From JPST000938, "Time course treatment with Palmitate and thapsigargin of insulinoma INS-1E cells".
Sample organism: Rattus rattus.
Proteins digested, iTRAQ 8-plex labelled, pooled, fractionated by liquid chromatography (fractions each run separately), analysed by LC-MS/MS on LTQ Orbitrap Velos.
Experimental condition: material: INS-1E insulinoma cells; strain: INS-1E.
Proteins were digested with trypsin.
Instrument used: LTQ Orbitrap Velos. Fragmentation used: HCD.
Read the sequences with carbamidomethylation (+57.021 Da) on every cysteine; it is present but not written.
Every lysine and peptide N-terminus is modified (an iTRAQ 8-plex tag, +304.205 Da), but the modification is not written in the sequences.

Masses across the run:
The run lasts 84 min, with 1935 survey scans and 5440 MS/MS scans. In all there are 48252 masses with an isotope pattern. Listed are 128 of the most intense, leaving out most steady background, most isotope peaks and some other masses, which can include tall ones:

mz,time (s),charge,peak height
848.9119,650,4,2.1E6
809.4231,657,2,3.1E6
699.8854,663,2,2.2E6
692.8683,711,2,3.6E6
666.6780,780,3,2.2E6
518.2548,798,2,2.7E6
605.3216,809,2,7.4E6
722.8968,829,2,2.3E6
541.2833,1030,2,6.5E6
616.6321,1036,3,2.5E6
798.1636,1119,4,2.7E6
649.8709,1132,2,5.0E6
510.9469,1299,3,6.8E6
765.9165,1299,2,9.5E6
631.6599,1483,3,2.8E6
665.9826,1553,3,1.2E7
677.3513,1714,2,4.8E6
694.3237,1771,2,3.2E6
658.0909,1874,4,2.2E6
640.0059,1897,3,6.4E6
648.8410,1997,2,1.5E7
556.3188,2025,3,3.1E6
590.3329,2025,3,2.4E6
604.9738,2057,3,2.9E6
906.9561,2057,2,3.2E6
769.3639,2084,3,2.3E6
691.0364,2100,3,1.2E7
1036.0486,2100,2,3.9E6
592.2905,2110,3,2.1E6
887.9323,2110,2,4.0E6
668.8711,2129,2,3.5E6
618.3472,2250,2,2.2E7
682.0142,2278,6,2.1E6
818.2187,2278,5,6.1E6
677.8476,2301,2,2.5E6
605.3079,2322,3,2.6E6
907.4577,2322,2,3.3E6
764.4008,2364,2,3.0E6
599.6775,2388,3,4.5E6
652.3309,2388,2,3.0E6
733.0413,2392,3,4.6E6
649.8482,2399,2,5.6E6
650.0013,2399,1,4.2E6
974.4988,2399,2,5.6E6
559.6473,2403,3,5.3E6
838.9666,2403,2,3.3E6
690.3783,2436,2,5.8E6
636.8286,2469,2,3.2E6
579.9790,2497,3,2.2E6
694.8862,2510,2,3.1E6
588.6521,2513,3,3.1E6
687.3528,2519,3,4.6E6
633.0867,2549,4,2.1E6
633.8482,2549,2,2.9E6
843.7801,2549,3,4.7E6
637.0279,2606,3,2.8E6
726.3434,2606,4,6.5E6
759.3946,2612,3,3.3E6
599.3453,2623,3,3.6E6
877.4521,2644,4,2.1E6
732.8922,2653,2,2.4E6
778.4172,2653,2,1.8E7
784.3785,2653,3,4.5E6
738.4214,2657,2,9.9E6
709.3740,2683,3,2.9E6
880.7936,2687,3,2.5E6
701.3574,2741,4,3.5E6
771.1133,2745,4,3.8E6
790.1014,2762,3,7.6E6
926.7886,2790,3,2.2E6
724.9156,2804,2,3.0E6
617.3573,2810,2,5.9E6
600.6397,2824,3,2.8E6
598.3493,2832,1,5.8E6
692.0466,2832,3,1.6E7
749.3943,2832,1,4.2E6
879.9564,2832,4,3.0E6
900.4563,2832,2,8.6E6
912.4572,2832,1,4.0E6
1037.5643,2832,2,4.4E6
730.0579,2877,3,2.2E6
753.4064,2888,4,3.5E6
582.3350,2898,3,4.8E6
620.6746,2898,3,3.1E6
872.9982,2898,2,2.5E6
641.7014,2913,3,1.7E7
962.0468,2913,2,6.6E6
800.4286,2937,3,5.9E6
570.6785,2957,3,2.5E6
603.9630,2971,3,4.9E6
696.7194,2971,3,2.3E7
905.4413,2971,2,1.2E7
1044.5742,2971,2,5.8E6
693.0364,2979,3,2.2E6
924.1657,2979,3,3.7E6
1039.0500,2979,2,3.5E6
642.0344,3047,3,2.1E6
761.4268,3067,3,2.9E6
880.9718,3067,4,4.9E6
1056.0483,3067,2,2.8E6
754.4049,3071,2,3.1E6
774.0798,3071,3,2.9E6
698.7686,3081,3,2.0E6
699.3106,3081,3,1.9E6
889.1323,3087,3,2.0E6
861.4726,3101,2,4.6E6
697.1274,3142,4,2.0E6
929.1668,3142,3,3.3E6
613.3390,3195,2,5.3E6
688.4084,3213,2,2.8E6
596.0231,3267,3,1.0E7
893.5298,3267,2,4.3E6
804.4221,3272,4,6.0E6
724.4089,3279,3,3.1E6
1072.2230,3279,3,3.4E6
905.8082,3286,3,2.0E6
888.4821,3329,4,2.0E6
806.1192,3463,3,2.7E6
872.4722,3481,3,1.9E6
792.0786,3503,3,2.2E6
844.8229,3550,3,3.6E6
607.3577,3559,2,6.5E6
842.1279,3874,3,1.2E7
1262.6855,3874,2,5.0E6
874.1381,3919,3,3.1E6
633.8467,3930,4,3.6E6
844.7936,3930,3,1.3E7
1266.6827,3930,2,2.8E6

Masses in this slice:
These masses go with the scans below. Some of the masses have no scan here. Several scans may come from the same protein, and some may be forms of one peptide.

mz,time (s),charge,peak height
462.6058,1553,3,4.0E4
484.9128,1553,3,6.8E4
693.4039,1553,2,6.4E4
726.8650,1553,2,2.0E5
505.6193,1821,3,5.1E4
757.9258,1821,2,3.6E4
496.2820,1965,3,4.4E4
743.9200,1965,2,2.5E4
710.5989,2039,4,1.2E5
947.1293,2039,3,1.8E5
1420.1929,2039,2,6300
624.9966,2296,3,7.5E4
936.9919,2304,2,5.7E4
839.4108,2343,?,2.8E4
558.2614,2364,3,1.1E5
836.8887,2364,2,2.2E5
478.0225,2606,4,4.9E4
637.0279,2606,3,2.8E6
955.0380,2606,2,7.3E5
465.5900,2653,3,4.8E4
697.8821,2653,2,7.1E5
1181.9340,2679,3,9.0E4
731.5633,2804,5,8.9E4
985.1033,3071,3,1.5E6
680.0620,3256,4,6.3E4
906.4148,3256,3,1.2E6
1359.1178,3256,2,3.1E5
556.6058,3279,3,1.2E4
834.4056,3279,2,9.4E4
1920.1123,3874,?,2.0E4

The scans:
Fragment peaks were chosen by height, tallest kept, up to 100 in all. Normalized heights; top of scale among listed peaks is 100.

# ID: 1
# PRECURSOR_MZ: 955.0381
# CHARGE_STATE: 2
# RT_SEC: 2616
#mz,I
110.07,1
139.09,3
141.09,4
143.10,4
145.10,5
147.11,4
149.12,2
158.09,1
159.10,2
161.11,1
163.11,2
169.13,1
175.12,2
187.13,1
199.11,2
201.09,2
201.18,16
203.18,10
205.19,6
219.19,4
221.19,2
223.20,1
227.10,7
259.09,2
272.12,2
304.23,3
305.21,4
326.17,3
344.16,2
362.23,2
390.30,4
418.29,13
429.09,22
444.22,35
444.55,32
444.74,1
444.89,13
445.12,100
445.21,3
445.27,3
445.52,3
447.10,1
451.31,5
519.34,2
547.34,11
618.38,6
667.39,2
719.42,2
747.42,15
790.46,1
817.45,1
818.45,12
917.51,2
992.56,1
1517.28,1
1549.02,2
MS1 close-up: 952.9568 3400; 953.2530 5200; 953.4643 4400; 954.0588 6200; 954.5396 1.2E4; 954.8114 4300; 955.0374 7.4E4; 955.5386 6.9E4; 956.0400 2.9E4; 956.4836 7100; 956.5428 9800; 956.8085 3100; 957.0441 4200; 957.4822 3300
Proposed peptide: LEAEAVPEVSEK
Match confidence: firm
Also possible: nothing close
Peak assignments:
305.21  tag ion
390.30  a1+
418.29  b1+
451.31  y1+
519.34  a2+
547.34  b2+
618.38  b3+
667.39  y3+
719.42  a4+
747.42  b4+
790.46  a5+
818.45  b5+
917.51  b6+
992.56  y6+

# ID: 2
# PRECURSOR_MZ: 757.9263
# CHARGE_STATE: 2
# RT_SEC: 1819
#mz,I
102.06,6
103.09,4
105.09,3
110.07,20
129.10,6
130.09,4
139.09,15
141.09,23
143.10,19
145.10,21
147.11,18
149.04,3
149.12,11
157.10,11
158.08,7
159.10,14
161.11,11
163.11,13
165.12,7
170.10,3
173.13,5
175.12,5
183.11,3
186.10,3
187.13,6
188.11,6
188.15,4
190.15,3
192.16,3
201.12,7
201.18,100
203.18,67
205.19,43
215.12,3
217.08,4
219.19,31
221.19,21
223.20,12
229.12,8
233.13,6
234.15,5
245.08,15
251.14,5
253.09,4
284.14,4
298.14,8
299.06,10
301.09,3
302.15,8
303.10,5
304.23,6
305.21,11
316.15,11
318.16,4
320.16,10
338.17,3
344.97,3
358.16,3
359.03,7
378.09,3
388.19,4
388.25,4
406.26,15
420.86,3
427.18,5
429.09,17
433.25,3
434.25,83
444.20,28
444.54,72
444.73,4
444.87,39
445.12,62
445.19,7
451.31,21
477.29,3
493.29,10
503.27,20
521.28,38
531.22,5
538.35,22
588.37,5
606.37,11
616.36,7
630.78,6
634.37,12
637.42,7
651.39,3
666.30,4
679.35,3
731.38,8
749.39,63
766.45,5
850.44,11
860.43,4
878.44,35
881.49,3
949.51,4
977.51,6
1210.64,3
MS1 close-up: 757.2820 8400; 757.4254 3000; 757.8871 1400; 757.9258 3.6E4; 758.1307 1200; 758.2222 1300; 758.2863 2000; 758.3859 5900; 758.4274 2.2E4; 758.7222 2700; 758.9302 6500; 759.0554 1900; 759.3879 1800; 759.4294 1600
Proposed peptide: ESLDEVSK
Match confidence: firm
Also possible: nothing close
Peak assignments:
102.06  immonium E
298.14  int. SLD-H2O
305.21  tag ion
316.15  int. SLD
358.16  int. LDE
406.26  a1+
434.25  b1+
445.19  int. SLDE
451.31  y1+
493.29  a2+
503.27  b2-H2O+
521.28  b2+
538.35  y2+
606.37  a3+
616.36  b3-H2O+
634.37  b3+
637.42  y3+
731.38  b4-H2O+
749.39  b4+
766.45  y4+
850.44  a5+
860.43  b5-H2O+
878.44  b5+
881.49  y5+
949.51  a6+
977.51  b6+

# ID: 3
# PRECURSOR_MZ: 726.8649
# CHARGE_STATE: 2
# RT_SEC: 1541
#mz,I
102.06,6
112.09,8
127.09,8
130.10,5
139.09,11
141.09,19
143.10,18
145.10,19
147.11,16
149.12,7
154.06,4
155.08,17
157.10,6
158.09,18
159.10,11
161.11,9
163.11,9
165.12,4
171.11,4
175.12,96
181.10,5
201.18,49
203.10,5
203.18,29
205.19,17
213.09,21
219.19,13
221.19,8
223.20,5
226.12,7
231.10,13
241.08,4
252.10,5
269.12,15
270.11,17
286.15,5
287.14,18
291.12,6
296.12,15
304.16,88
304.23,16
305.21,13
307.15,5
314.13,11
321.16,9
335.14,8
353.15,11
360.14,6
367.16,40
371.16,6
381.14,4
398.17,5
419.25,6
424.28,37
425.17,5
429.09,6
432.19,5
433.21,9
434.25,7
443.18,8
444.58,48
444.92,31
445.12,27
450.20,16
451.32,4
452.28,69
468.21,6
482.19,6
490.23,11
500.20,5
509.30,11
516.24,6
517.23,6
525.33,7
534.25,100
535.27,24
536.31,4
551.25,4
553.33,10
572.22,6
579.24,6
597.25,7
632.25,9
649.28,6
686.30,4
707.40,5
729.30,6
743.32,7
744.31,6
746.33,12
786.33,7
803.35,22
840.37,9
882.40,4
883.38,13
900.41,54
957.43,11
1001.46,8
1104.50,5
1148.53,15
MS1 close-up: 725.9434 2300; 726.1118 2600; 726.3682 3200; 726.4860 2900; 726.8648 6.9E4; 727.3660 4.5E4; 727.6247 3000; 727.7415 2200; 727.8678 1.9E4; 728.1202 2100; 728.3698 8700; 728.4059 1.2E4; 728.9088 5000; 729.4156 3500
Proposed peptide: FTPGPDTEER
Match confidence: firm
Also possible: nothing close
Peak assignments:
102.06  immonium E
112.09  immonium R-NH3
127.09  int. PG-CO
155.08  int. PG
158.09  y1-NH3+
175.12  y1+
203.10  int. TE-CO
213.09  int. PD
231.10  int. TE
270.11  int. GPD
286.15  y2-H2O+
287.14  y2-NH3+
296.12  int. PDT-H2O
304.16  y2+
305.21  tag ion
314.13  int. PDT
360.14  int. TEE
367.16  int. PGPD
371.16  int. GPDT
424.28  a1+
433.21  y3+
443.18  int. PDTE
452.28  b1+
468.21  int. PGPDT
516.24  y4-H2O+
517.23  y4-NH3+
525.33  a2+
534.25  y4+
553.33  b2+
572.22  int. PDTEE
597.25  int. PGPDTE
632.25  y5-NH3+
649.28  y5+
707.40  b4+
729.30  y6-NH3+
746.33  y6+
786.33  y7-NH3+
803.35  y7+
882.40  y8-H2O+
883.38  y8-NH3+
900.41  y8+
1001.46  y9+

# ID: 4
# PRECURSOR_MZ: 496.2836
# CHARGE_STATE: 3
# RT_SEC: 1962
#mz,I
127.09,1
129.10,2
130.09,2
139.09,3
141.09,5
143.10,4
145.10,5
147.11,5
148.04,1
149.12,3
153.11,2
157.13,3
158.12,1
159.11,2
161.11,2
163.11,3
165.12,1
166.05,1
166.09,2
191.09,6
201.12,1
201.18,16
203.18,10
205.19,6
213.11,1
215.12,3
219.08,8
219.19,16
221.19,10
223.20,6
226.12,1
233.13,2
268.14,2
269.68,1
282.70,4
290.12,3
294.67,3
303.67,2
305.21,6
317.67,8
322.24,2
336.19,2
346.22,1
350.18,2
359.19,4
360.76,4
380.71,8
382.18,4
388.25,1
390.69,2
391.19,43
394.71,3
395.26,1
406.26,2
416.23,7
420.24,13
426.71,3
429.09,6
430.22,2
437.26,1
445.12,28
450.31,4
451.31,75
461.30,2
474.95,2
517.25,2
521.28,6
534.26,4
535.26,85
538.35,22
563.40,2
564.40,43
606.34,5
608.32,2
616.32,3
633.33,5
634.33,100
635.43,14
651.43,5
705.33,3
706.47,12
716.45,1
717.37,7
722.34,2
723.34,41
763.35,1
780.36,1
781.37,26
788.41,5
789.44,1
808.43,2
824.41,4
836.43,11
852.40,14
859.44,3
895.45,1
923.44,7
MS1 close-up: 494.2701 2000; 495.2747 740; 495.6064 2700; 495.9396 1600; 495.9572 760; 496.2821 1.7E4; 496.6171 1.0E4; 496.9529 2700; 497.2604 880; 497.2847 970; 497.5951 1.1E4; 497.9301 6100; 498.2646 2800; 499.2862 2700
Proposed peptide: DDVM(+15.99)AALK
Match confidence: firm
Also possible: nothing close
Peak assignments:
191.09  int. M(+15.99)A-CO
219.08  int. M(+15.99)A
282.70  y2++
290.12  int. M(+15.99)AA
305.21  tag ion
420.24  b1+
451.31  y1+
474.95  p-CH4SO+++
517.25  b2-H2O+
535.26  b2+
564.40  y2+
606.34  a3+
616.32  b3-H2O+
634.33  b3+
635.43  y3+
706.47  y4+
717.37  b4-CH4SO+
763.35  b4-H2O+
781.37  b4+
788.41  b5-CH4SO+
824.41  a5+
852.40  b5+
859.44  b6-CH4SO+
895.45  a6+
923.44  b6+

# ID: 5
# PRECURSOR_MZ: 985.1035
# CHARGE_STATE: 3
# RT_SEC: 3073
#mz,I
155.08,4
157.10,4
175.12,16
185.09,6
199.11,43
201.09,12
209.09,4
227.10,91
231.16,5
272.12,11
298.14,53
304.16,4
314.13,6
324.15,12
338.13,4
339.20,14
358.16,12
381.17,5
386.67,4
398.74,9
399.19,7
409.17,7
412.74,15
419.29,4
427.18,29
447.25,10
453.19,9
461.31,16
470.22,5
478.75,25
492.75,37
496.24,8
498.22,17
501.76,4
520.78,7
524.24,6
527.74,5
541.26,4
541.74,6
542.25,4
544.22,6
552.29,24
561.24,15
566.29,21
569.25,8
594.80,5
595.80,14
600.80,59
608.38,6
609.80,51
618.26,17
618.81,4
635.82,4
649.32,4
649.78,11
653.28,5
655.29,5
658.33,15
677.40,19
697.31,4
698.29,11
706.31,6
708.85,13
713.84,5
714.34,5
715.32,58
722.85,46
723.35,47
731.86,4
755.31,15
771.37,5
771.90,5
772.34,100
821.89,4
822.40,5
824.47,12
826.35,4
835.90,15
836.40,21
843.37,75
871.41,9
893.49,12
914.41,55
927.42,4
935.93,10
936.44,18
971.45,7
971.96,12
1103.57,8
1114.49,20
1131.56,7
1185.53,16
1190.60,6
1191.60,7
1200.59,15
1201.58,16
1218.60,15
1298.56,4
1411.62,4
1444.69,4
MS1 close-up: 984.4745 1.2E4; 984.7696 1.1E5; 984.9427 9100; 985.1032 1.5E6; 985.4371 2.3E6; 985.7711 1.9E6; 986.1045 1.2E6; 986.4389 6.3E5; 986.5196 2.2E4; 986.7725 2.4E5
Proposed peptide: RFS(+79.97)FCFSPEPEAEAAAGPGPCER
Match confidence: firm
Also possible: nothing close
Peak assignments:
155.08  int. GP
157.10  int. SP-CO
175.12  y1+
185.09  int. SP
199.11  int. PE-CO
201.09  int. EA
209.09  int. PE-H2O
227.10  int. PE
231.16  b1++
272.12  y4-H2O++
298.14  int. PEA
304.16  y2+
314.13  int. SPE
324.15  int. PEP
339.20  b3-H3PO4++
358.16  y6++
386.67  y7++
412.74  b4-H3PO4++
427.18  int. EPEA
453.19  int. PEPE
461.31  b1+
492.75  b5-H3PO4++
498.22  int. PEAEA
524.24  int. PEPEA
541.74  b5++
542.25  b5++ M+1
544.22  y4-NH3+
561.24  y4+
566.29  b6-H3PO4++
569.25  int. PEAEAA
608.38  b2+
609.80  b7-H3PO4++
618.26  y5+
653.28  int. PEPEAE
658.33  b8-H3PO4++
677.40  b3-H3PO4+
697.31  y6-H2O+
698.29  y6-NH3+
706.31  y14++
715.32  y6+
722.85  b9-H3PO4++
723.35  b9-H3PO4++ M+1
755.31  y7-NH3+
771.37  b10-H3PO4++
772.34  y7+
824.47  b4-H3PO4+
826.35  y8-NH3+
835.90  b11-H3PO4++
836.40  b11-H3PO4++ M+1
843.37  y8+
871.41  b12-H3PO4++
914.41  y9+
935.93  b13-H3PO4++
936.44  b13-H3PO4++ M+1
971.45  b14-H3PO4++
971.96  b14-H3PO4++ M+1
1114.49  y11+
1131.56  b6-H3PO4+
1185.53  y12+
1218.60  b7-H3PO4+
1298.56  b7-H2O+
1411.62  y14+
1444.69  b9-H3PO4+

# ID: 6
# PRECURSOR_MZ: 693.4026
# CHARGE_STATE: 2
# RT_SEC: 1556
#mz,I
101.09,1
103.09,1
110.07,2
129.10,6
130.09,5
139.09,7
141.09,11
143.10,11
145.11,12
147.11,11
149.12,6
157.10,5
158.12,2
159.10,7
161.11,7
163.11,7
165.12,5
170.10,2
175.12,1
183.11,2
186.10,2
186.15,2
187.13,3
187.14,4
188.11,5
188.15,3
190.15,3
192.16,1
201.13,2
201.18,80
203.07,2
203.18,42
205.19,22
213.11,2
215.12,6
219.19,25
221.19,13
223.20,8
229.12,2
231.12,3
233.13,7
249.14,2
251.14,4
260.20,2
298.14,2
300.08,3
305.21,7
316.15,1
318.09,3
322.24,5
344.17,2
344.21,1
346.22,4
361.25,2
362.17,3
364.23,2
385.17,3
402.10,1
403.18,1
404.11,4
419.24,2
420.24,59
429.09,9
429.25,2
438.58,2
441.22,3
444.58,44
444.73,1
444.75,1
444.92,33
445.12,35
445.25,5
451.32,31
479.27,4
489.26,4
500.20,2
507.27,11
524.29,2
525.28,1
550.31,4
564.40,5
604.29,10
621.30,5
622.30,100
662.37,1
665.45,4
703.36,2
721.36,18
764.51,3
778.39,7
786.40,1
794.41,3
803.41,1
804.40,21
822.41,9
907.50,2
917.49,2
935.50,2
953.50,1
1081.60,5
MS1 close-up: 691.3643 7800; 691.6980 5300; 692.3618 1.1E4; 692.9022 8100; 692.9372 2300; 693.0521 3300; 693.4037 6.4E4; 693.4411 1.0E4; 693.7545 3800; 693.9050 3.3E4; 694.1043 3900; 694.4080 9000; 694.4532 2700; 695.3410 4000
Proposed peptide: DSDVTLK
Match confidence: good
Also possible: nothing close
Peak assignments:
298.14  int. DVT-H2O
305.21  tag ion
316.15  int. DVT
403.18  int. SDVT
420.24  b1+
451.32  y1+
479.27  a2+
489.26  b2-H2O+
507.27  b2+
564.40  y2+
604.29  b3-H2O+
622.30  b3+
665.45  y3+
703.36  b4-H2O+
721.36  b4+
764.51  y4+
794.41  a5+
804.40  b5-H2O+
822.41  b5+
907.50  a6+
917.49  b6-H2O+
935.50  b6+

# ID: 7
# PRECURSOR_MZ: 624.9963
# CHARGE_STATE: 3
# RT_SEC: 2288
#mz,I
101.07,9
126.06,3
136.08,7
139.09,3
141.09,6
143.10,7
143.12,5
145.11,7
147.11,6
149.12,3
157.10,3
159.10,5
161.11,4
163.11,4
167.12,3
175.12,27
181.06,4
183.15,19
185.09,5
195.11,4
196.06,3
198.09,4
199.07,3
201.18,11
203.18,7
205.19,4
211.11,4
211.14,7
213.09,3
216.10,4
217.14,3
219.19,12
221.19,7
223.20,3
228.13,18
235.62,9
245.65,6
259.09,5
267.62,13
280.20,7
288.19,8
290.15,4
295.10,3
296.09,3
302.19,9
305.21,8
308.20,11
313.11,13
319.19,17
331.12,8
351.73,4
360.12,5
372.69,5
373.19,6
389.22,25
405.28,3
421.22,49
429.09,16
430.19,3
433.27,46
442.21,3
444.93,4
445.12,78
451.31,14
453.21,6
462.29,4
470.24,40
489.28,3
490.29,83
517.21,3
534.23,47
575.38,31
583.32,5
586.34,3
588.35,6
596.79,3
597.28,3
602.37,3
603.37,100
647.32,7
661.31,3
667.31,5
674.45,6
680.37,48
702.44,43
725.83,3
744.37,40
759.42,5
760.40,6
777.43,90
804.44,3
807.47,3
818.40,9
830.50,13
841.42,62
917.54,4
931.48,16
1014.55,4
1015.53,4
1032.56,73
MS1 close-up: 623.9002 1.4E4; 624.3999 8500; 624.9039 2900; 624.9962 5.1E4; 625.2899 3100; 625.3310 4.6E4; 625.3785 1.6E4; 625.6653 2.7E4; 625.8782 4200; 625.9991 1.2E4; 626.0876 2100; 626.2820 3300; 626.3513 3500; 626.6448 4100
Proposed peptide: QGIVQSDPPIPM(+15.99)DR
Match confidence: firm
Also possible: nothing close
Peak assignments:
101.07  immonium Q
167.12  int. PP-CO
175.12  y1+
183.15  int. PI-CO
185.09  int. DP-CO
195.11  int. PP
198.09  int. QS-H2O
211.14  int. PI
213.09  int. DP
216.10  int. QS
228.13  int. VQ
235.62  y4-CH4SO++
267.62  y4++
290.15  y2+
305.21  tag ion
308.20  int. PPI
313.11  int. QSD-H2O
331.12  int. QSD
360.12  int. PM(+15.99)D
372.69  y6++
373.19  y3-CH4SO+
389.22  y7-CH4SO++
405.28  a1+
421.22  y7++
430.19  int. VQSD
433.27  b1+
462.29  a2+
470.24  y4-CH4SO+
490.29  b2+
517.21  y4-NH3+
534.23  y4+
575.38  a3+
583.32  y5-CH4SO+
586.34  b3-NH3+
603.37  b3+
647.32  y5+
667.31  int. PPIPM(+15.99)D
674.45  a4+
680.37  y6-CH4SO+
702.44  b4+
744.37  y6+
777.43  y7-CH4SO+
830.50  b5+
841.42  y7+
917.54  b6+
1014.55  b7-H2O+
1015.53  b7-NH3+
1032.56  b7+

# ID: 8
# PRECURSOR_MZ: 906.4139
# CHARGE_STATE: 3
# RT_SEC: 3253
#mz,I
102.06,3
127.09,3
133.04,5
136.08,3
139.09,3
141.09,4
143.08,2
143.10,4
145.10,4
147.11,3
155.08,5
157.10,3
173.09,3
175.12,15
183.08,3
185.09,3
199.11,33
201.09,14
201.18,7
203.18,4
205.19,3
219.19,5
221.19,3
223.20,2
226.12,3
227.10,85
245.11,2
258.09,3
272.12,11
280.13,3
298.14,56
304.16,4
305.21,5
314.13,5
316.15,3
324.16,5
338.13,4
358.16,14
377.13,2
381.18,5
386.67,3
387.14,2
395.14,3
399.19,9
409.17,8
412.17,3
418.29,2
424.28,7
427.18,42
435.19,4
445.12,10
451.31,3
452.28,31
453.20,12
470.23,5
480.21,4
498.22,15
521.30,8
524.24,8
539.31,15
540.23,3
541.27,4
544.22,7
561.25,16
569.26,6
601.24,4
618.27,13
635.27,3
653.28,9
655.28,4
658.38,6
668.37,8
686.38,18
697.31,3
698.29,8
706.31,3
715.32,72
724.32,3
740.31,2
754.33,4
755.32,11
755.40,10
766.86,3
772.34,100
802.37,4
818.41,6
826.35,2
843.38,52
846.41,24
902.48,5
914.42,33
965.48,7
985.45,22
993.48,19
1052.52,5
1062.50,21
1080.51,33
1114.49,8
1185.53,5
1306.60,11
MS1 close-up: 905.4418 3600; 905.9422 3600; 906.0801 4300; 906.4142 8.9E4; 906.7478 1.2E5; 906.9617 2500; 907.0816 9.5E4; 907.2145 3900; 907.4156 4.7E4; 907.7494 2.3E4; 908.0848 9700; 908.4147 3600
Compared with scan 5, the neutral mass is about 236.07 Da lighter. Recurring here: scan 5's y6++, y7+, y7++, y8+, y9+, y11+, y12+ and y14++.
Proposed peptide: FSFCFSPEPEAEAAAGPGPCER
Match confidence: firm
Also possible: nothing close
Peak assignments:
102.06  immonium E
127.09  int. GP-CO
133.04  immonium C(cam)
143.08  int. AA
155.08  int. GP
157.10  int. SP-CO
173.09  int. EA-CO
175.12  y1+
183.08  int. EA-H2O
185.09  int. SP
199.11  int. PE-CO
201.09  int. EA
226.12  int. AGP
227.10  int. PE
258.09  int. PC
272.12  y4-H2O++
280.13  int. PEA-H2O
298.14  int. PEA
304.16  y2+
305.21  tag ion
314.13  int. SPE
324.16  int. PEP
358.16  y6++
377.13  int. SFC-H2O
386.67  y7++
387.14  int. PCE
395.14  int. SFC
412.17  int. PGPC
424.28  a1+
427.18  int. EPEA
452.28  b1+
453.20  int. PEPE
498.22  int. PEAEA
521.30  b2-H2O+
524.24  int. PEPEA
539.31  b2+
544.22  y4-NH3+
561.25  y4+
569.26  int. PEAEAA
601.24  y5-NH3+
618.27  y5+
653.28  int. PEPEAE
658.38  a3+
668.37  b3-H2O+
686.38  b3+
697.31  y6-H2O+
698.29  y6-NH3+
706.31  y14++
715.32  y6+
754.33  y7-H2O+
755.32  y7-NH3+
772.34  y7+
818.41  a4+
826.35  y8-NH3+
843.38  y8+
846.41  b4+
914.42  y9+
965.48  a5+
985.45  y10+
993.48  b5+
1052.52  a6+
1062.50  b6-H2O+
1080.51  b6+
1114.49  y11+
1185.53  y12+
1306.60  b8+

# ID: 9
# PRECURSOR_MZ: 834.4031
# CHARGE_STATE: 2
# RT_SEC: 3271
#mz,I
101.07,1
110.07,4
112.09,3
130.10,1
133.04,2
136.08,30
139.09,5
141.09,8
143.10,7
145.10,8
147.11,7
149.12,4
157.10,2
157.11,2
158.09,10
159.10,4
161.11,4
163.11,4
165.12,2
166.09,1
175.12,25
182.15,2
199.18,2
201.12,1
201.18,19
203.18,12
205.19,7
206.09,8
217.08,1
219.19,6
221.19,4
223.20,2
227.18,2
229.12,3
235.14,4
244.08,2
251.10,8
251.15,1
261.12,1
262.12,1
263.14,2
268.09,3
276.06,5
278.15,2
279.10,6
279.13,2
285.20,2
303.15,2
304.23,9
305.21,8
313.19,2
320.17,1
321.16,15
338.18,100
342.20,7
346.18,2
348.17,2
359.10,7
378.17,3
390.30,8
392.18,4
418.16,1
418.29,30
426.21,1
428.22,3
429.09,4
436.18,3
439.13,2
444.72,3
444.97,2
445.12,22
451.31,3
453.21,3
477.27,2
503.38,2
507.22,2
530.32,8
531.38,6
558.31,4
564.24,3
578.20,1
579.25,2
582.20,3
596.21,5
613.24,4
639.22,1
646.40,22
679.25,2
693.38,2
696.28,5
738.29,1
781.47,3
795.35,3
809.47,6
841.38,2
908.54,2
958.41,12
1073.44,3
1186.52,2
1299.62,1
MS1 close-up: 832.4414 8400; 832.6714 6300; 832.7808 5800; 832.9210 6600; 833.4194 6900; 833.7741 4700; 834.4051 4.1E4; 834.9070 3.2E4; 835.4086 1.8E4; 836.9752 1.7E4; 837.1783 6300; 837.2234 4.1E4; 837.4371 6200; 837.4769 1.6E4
Proposed peptide: LLDYVM(+15.99)CDYR
Match confidence: firm
Also possible: nothing close
Peak assignments:
112.09  immonium R-NH3
133.04  immonium C(cam)
136.08  immonium Y
157.11  y1-H2O+
158.09  y1-NH3+
175.12  y1+
201.12  int. LD-CO
229.12  int. LD
235.14  int. YV-CO
251.10  int. DY-CO
263.14  int. YV
276.06  int. CD
279.10  int. DY
305.21  tag ion
320.17  y2-H2O+
321.16  y2-NH3+
338.18  y2+
378.17  int. DYV
390.30  a1+
392.18  int. LDY
418.29  b1+
436.18  y3-NH3+
439.13  int. CDY
453.21  y3+
503.38  a2+
531.38  b2+
596.21  y4-NH3+
613.24  y4+
646.40  b3+
696.28  y5-CH4SO+
781.47  a4+
795.35  y6-CH4SO+
809.47  b4+
908.54  b5+
958.41  y7-CH4SO+
1073.44  y8-CH4SO+
1186.52  y9-CH4SO+

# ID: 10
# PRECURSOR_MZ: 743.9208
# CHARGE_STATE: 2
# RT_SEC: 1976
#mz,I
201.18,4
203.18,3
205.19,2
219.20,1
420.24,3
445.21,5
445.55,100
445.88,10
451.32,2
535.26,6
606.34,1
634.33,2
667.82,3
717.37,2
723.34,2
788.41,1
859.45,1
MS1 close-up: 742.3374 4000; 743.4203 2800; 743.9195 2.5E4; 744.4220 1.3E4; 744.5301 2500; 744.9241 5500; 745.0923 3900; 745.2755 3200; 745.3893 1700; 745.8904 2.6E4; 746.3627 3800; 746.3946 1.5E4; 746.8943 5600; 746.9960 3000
Same neutral mass as scan 4, in a different charge state and at about the same time. The peaks in common include scan 4's b1+, b2+, b3+ and y1+.
Proposed peptide: DDVM(+15.99)AALK
Match confidence: good
Also possible: nothing close
Peak assignments:
420.24  b1+
451.32  y1+
535.26  b2+
606.34  a3+
634.33  b3+
717.37  b4-CH4SO+
788.41  b5-CH4SO+
859.45  b6-CH4SO+

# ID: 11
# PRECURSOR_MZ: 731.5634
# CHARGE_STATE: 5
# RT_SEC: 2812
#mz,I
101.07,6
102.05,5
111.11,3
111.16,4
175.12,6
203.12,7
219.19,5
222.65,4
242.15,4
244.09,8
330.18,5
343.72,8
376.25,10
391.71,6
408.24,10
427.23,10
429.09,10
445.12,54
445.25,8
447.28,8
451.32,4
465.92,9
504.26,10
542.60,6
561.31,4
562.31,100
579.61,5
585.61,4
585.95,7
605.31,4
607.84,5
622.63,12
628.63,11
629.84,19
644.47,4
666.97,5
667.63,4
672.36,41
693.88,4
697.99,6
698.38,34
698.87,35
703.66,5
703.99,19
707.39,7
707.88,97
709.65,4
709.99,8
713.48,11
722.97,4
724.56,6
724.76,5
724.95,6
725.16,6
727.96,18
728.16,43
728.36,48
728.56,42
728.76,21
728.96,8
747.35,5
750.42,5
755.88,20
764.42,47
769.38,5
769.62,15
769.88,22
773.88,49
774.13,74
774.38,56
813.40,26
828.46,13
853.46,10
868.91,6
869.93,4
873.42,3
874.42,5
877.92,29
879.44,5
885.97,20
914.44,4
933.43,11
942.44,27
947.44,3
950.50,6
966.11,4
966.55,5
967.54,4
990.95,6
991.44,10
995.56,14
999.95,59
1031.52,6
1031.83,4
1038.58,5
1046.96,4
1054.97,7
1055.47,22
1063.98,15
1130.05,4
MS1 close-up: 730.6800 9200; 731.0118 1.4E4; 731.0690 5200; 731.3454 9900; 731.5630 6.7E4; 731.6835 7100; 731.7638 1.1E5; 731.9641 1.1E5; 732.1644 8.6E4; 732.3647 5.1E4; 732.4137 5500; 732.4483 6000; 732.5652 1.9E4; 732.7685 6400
Proposed peptide: AADPVARQTEALQDEEDDHSQVEELERLR
Match confidence: firm
Also possible: nothing close
Peak assignments:
101.07  immonium Q
102.05  immonium E
175.12  y1+
222.65  y3++
242.15  int. LQ
244.09  int. QD
343.72  y5++
376.25  b1+
408.24  y6++
447.28  b2+
465.92  y11+++
504.26  y12+++
542.60  y13+++
562.31  b3+
585.61  y14+++
585.95  y14+++ M+1
607.84  b9++
628.63  y15+++
629.84  y10++
666.97  y16+++
672.36  b10++
698.38  y11++
698.87  b11-H2O++
707.88  b11++
709.65  y17+++
709.99  y17+++ M+1
727.96  p-H2O^5
728.16  p-NH3^5
728.36  p-NH3^5 M+1
728.56  p-NH3^5 M+2
728.76  p-NH3^5 M+3
747.35  y18+++
755.88  y12++
764.42  b12++
813.40  y13++
828.46  b13++
868.91  y14-H2O++
877.92  y14++
885.97  b14++
933.43  y15-H2O++
942.44  y15++
950.50  b15++
990.95  y16-H2O++
991.44  y16-NH3++
999.95  y16++
1054.97  y17-H2O++
1055.47  y17-NH3++
1063.98  y17++
1130.05  b18++

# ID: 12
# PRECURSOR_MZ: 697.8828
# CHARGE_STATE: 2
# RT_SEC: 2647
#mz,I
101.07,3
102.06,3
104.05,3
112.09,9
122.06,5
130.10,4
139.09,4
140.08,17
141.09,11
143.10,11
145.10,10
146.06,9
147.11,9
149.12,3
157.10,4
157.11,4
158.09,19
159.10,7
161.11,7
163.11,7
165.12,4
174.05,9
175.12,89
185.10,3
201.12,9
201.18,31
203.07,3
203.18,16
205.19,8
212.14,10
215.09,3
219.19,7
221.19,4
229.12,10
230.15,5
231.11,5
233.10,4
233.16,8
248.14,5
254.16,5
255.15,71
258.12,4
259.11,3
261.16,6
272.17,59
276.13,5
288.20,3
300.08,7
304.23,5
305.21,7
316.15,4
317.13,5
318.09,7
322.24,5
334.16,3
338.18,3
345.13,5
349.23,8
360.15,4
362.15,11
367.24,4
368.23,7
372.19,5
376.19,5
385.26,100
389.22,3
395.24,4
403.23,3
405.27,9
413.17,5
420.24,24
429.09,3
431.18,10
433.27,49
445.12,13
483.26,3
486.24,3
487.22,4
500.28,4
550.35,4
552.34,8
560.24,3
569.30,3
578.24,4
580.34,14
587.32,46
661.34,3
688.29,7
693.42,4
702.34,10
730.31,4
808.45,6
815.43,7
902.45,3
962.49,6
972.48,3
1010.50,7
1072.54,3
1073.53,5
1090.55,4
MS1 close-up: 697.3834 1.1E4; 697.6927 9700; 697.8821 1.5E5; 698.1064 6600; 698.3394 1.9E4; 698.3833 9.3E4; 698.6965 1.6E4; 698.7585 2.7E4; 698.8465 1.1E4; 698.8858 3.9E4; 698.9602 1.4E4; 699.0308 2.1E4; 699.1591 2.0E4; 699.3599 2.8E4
Proposed peptide: QFLDSDIPR
Match confidence: firm
Also possible: nothing close
Peak assignments:
101.07  immonium Q
112.09  immonium R-NH3
157.11  y1-H2O+
158.09  y1-NH3+
175.12  y1+
201.12  int. LD-CO
203.07  int. DS
229.12  int. LD
233.16  int. FL-CO
254.16  y2-H2O+
255.15  y2-NH3+
261.16  int. FL
272.17  y2+
300.08  int. DSD-H2O
305.21  tag ion
316.15  int. LDS
318.09  int. DSD
367.24  y3-H2O+
368.23  y3-NH3+
376.19  int. FLD
385.26  y3+
405.27  a1+
431.18  int. LDSD
433.27  b1+
483.26  y4-NH3+
500.28  y4+
552.34  a2+
569.30  y5-H2O+
580.34  b2+
587.32  y5+
693.42  b3+
702.34  y6+
808.45  b4+
815.43  y7+
962.49  y8+
1010.50  b6+

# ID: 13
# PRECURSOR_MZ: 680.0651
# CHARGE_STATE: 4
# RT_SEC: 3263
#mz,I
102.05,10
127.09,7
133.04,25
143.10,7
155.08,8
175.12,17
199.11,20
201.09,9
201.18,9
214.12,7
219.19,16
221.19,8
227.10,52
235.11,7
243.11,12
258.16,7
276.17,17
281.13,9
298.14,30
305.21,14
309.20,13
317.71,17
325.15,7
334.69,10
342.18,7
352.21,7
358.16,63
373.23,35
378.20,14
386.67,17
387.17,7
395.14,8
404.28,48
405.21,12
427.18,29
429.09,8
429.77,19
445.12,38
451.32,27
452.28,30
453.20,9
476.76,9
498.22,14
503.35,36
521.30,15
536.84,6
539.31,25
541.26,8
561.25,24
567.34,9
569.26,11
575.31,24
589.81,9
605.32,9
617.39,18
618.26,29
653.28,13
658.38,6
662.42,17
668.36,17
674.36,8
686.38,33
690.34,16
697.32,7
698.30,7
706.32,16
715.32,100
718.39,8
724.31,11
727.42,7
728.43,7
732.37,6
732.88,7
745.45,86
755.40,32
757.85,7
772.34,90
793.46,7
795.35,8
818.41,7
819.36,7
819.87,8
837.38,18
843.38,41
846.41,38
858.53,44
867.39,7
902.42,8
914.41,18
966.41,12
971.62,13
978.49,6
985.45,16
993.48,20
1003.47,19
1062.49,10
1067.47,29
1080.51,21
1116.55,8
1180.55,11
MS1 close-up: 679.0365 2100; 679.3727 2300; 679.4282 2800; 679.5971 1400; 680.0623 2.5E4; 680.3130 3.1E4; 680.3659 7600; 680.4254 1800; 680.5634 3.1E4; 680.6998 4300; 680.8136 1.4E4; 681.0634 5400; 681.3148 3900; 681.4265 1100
The same neutral mass as scan 8, in a different charge state and at about the same time. Shared peaks include scan 8's y6+, y6++, y7+, y7++, y8+, y9+, y10+ and y14++.
Proposed peptide: FSFCFSPEPEAEAAAGPGPCER
Match confidence: firm
Also possible: nothing close
Peak assignments:
102.05  immonium E
133.04  immonium C(cam)
175.12  y1+
214.12  int. AAA
281.13  y4++
298.14  int. PEA
305.21  tag ion
358.16  y6++
386.67  y7++
387.17  y7++ M+1
395.14  int. SFC
427.18  int. EPEA
452.28  b1+
453.20  int. PEPE
498.22  int. PEAEA
521.30  b2-H2O+
539.31  b2+
561.25  y4+
569.26  int. PEAEAA
618.26  y5+
653.28  int. PEPEAE
658.38  a3+
668.36  b3-H2O+
686.38  b3+
698.30  y6-NH3+
706.32  y14++
715.32  y6+
772.34  y7+
818.41  a4+
819.36  y16++
819.87  y16++ M+1
843.38  y8+
846.41  b4+
914.41  y9+
985.45  y10+
993.48  b5+
1062.49  b6-H2O+
1080.51  b6+

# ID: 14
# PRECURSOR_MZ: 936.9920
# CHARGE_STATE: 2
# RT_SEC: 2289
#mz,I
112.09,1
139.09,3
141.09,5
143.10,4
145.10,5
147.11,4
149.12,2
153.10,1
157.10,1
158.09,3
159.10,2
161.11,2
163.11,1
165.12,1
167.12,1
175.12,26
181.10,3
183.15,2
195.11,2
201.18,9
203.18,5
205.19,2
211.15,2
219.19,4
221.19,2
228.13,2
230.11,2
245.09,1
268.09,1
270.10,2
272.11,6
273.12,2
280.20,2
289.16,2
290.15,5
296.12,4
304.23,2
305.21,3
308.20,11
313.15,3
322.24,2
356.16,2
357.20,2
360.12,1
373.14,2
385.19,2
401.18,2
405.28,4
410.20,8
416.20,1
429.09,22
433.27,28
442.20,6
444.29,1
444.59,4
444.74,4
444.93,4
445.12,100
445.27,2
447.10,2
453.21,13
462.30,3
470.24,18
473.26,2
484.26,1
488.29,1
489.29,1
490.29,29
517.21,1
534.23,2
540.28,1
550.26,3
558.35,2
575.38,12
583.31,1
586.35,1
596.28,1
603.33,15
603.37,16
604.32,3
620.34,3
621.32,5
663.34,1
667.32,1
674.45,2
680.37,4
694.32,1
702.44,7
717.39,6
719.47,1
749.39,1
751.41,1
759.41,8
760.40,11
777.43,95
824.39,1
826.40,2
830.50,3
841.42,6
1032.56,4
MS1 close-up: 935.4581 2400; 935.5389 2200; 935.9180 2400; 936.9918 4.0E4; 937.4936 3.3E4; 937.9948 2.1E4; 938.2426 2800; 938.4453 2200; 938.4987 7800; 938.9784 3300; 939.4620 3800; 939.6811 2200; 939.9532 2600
The same neutral mass as scan 7, in a different charge state and at about the same time. The peaks in common include that scan's b3+, b4+, b5+, b7+, y1+, y2+, y4+ and y7+.
Proposed peptide: QGIVQSDPPIPM(+15.99)DR
Match confidence: firm
Also possible: nothing close
Peak assignments:
112.09  immonium R-NH3
158.09  y1-NH3+
175.12  y1+
273.12  y2-NH3+
290.15  y2+
305.21  tag ion
308.20  int. PPI
360.12  int. PM(+15.99)D
405.28  a1+
433.27  b1+
462.30  a2+
470.24  y4-CH4SO+
473.26  b2-NH3+
490.29  b2+
517.21  y4-NH3+
534.23  y4+
575.38  a3+
583.31  y5-CH4SO+
586.35  b3-NH3+
603.37  b3+
667.32  int. PPIPM(+15.99)D
674.45  a4+
680.37  y6-CH4SO+
702.44  b4+
777.43  y7-CH4SO+
824.39  y7-NH3+
830.50  b5+
841.42  y7+
1032.56  b7+

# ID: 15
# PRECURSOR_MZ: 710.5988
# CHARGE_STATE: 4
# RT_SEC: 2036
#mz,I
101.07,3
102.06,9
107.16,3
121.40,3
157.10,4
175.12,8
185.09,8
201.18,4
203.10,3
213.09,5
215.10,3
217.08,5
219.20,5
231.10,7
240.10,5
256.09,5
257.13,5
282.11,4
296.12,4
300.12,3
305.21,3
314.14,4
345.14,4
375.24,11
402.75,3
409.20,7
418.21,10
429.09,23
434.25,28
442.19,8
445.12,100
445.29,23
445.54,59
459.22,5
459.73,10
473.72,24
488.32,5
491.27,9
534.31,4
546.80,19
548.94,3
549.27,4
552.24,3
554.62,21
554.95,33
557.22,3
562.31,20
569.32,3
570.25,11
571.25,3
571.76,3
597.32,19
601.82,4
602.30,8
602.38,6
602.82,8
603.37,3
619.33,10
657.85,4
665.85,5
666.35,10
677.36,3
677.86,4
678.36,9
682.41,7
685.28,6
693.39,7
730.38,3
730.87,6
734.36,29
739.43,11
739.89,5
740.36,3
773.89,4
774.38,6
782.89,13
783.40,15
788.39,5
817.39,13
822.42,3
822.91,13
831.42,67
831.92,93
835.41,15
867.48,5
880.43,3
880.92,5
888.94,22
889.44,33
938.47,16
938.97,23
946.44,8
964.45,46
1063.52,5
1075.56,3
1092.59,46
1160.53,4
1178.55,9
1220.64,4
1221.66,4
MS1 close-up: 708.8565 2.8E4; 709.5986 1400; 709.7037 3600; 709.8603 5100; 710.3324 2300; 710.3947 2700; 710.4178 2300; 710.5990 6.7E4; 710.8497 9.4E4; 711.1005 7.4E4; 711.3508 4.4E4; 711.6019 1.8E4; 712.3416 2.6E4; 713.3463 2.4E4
Proposed peptide: EGAGDTEVDPSEQQPQQHNLSLR
Match confidence: firm
Also possible: nothing close
Peak assignments:
101.07  immonium Q
102.06  immonium E
157.10  int. PS-CO
175.12  y1+
185.09  int. PS
203.10  int. TE-CO
213.09  int. DP
215.10  int. VD
217.08  int. DT
231.10  int. TE
257.13  int. QQ
282.11  int. DPS-H2O
296.12  int. PSE-H2O
300.12  int. DPS
305.21  tag ion
314.14  int. PSE
345.14  int. SEQ
375.24  y3+
434.25  b1+
442.19  int. PSEQ
488.32  y4+
491.27  b2+
534.31  a3+
546.80  y9++
554.62  y14+++
554.95  y14+++ M+1
562.31  b3+
570.25  int. PSEQQ
571.25  int. PSEQQ M+1
601.82  y10-H2O++
602.30  y10-NH3++
619.33  b4+
665.85  y11-H2O++
666.35  y11-NH3++
730.38  y12-H2O++
730.87  y12-NH3++
734.36  b5+
739.43  y6+
773.89  y13-H2O++
774.38  y13-NH3++
782.89  y13++
783.40  y13++ M+1
817.39  b6-H2O+
822.42  y14-H2O++
822.91  y14-NH3++
831.42  y14++
831.92  y14++ M+1
835.41  b6+
867.48  y7+
880.43  y15-NH3++
880.92  y15-NH3++ M+1
888.94  y15++
889.44  y15++ M+1
938.47  y16++
938.97  y16++ M+1
946.44  b7-H2O+
964.45  b7+
1063.52  b8+
1075.56  y9-NH3+
1092.59  y9+
1160.53  b9-H2O+
1178.55  b9+
1220.64  y10+
1221.66  y10+ M+1

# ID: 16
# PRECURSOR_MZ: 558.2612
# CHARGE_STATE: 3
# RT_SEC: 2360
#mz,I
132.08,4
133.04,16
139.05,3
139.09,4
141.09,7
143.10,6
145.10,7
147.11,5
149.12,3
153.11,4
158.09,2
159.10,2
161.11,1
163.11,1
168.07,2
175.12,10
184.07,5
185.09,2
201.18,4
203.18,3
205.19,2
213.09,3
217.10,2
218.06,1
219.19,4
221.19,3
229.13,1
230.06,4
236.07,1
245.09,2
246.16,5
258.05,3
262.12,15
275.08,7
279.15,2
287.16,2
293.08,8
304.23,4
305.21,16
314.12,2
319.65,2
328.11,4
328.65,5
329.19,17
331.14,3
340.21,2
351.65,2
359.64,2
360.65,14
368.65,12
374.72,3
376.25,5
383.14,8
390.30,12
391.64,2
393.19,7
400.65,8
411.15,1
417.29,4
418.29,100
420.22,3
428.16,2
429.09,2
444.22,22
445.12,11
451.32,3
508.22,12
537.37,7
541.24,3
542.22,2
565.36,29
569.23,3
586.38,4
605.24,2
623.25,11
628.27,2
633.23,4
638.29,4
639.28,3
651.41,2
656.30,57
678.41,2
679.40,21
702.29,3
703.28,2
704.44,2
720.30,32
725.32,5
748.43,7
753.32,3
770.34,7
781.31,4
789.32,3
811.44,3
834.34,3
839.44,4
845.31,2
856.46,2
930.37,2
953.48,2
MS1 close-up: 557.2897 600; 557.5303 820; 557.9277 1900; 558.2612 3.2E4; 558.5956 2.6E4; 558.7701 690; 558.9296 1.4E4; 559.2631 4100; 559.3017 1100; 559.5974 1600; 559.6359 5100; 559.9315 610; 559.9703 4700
Proposed peptide: IFNCNPDDM(+15.99)AR
Match confidence: firm
Also possible: nothing close
Peak assignments:
133.04  immonium C(cam)
158.09  y1-NH3+
175.12  y1+
185.09  int. PD-CO
213.09  int. PD
229.13  y2-NH3+
246.16  y2+
262.12  int. FN
275.08  int. NC
305.21  tag ion
328.11  int. PDD
328.65  y6-CH4SO++
329.19  y3-CH4SO+
351.65  y6-H2O++
360.65  y6++
390.30  a1+
393.19  y3+
418.29  b1+
444.22  y4-CH4SO+
508.22  y4+
537.37  a2+
565.36  b2+
605.24  y5-H2O+
623.25  y5+
651.41  a3+
656.30  y6-CH4SO+
679.40  b3+
702.29  y6-H2O+
703.28  y6-H2O+ M+1
720.30  y6+
770.34  y7-CH4SO+
811.44  a4+
834.34  y7+
839.44  b4+
930.37  y8-CH4SO+
953.48  b5+

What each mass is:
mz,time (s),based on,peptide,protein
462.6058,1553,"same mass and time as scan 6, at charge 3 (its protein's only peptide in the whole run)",DSDVTLK,Ehmt1 (rests on one peptide)
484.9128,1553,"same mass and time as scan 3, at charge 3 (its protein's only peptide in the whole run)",FTPGPDTEER,Thtpa (rests on one peptide)
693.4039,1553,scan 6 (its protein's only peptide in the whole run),DSDVTLK,Ehmt1 (rests on one peptide)
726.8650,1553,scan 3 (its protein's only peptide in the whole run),FTPGPDTEER,Thtpa (rests on one peptide)
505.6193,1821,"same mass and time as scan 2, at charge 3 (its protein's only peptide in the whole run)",ESLDEVSK,Timm44 (rests on one peptide)
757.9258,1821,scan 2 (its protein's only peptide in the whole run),ESLDEVSK,Timm44 (rests on one peptide)
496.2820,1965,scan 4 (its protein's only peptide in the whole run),DDVM(+15.99)AALK,Tyw3 (rests on one peptide)
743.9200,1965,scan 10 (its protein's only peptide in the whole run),DDVM(+15.99)AALK,Tyw3 (rests on one peptide)
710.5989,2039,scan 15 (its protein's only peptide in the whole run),EGAGDTEVDPSEQQPQQHNLSLR,Dido1 (rests on one peptide)
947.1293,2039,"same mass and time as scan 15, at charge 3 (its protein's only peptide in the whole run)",EGAGDTEVDPSEQQPQQHNLSLR,Dido1 (rests on one peptide)
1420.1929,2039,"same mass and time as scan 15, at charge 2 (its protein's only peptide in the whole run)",EGAGDTEVDPSEQQPQQHNLSLR,Dido1 (rests on one peptide)
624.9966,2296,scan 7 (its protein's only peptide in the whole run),QGIVQSDPPIPM(+15.99)DR,Gga3 (rests on one peptide)
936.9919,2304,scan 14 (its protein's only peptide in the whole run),QGIVQSDPPIPM(+15.99)DR,Gga3 (rests on one peptide)
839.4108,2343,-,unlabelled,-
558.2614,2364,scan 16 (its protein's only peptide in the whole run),IFNCNPDDM(+15.99)AR,Lig3 (rests on one peptide)
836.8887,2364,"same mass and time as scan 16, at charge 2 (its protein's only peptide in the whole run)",IFNCNPDDM(+15.99)AR,Lig3 (rests on one peptide)
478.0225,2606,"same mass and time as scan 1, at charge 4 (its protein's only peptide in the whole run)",LEAEAVPEVSEK,Glrx3 (rests on one peptide)
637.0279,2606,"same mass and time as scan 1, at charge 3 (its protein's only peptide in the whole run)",LEAEAVPEVSEK,Glrx3 (rests on one peptide)
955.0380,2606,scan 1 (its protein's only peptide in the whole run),LEAEAVPEVSEK,Glrx3 (rests on one peptide)
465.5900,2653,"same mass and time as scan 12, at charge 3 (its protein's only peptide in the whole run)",QFLDSDIPR,Kif1a (rests on one peptide)
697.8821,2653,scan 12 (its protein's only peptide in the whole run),QFLDSDIPR,Kif1a (rests on one peptide)
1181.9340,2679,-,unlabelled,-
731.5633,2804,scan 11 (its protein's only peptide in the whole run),AADPVARQTEALQDEEDDHSQVEELERLR,Pdxdc1 (rests on one peptide)
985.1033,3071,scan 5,RFS(+79.97)FCFSPEPEAEAAAGPGPCER,Sqstm1
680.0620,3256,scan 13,FSFCFSPEPEAEAAAGPGPCER,Sqstm1
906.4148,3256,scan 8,FSFCFSPEPEAEAAAGPGPCER,Sqstm1
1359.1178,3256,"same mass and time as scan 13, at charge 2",FSFCFSPEPEAEAAAGPGPCER,Sqstm1
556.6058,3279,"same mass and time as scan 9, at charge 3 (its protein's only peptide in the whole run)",LLDYVM(+15.99)CDYR,Trappc11 (rests on one peptide)
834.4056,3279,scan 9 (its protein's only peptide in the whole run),LLDYVM(+15.99)CDYR,Trappc11 (rests on one peptide)
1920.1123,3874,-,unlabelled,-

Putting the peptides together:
- Scans 5, 8 and 13: 2 peptides of Sequestosome-1 (Sqstm1, O08623, Rattus norvegicus). These scans cover residues 22-44 of its 439 residues.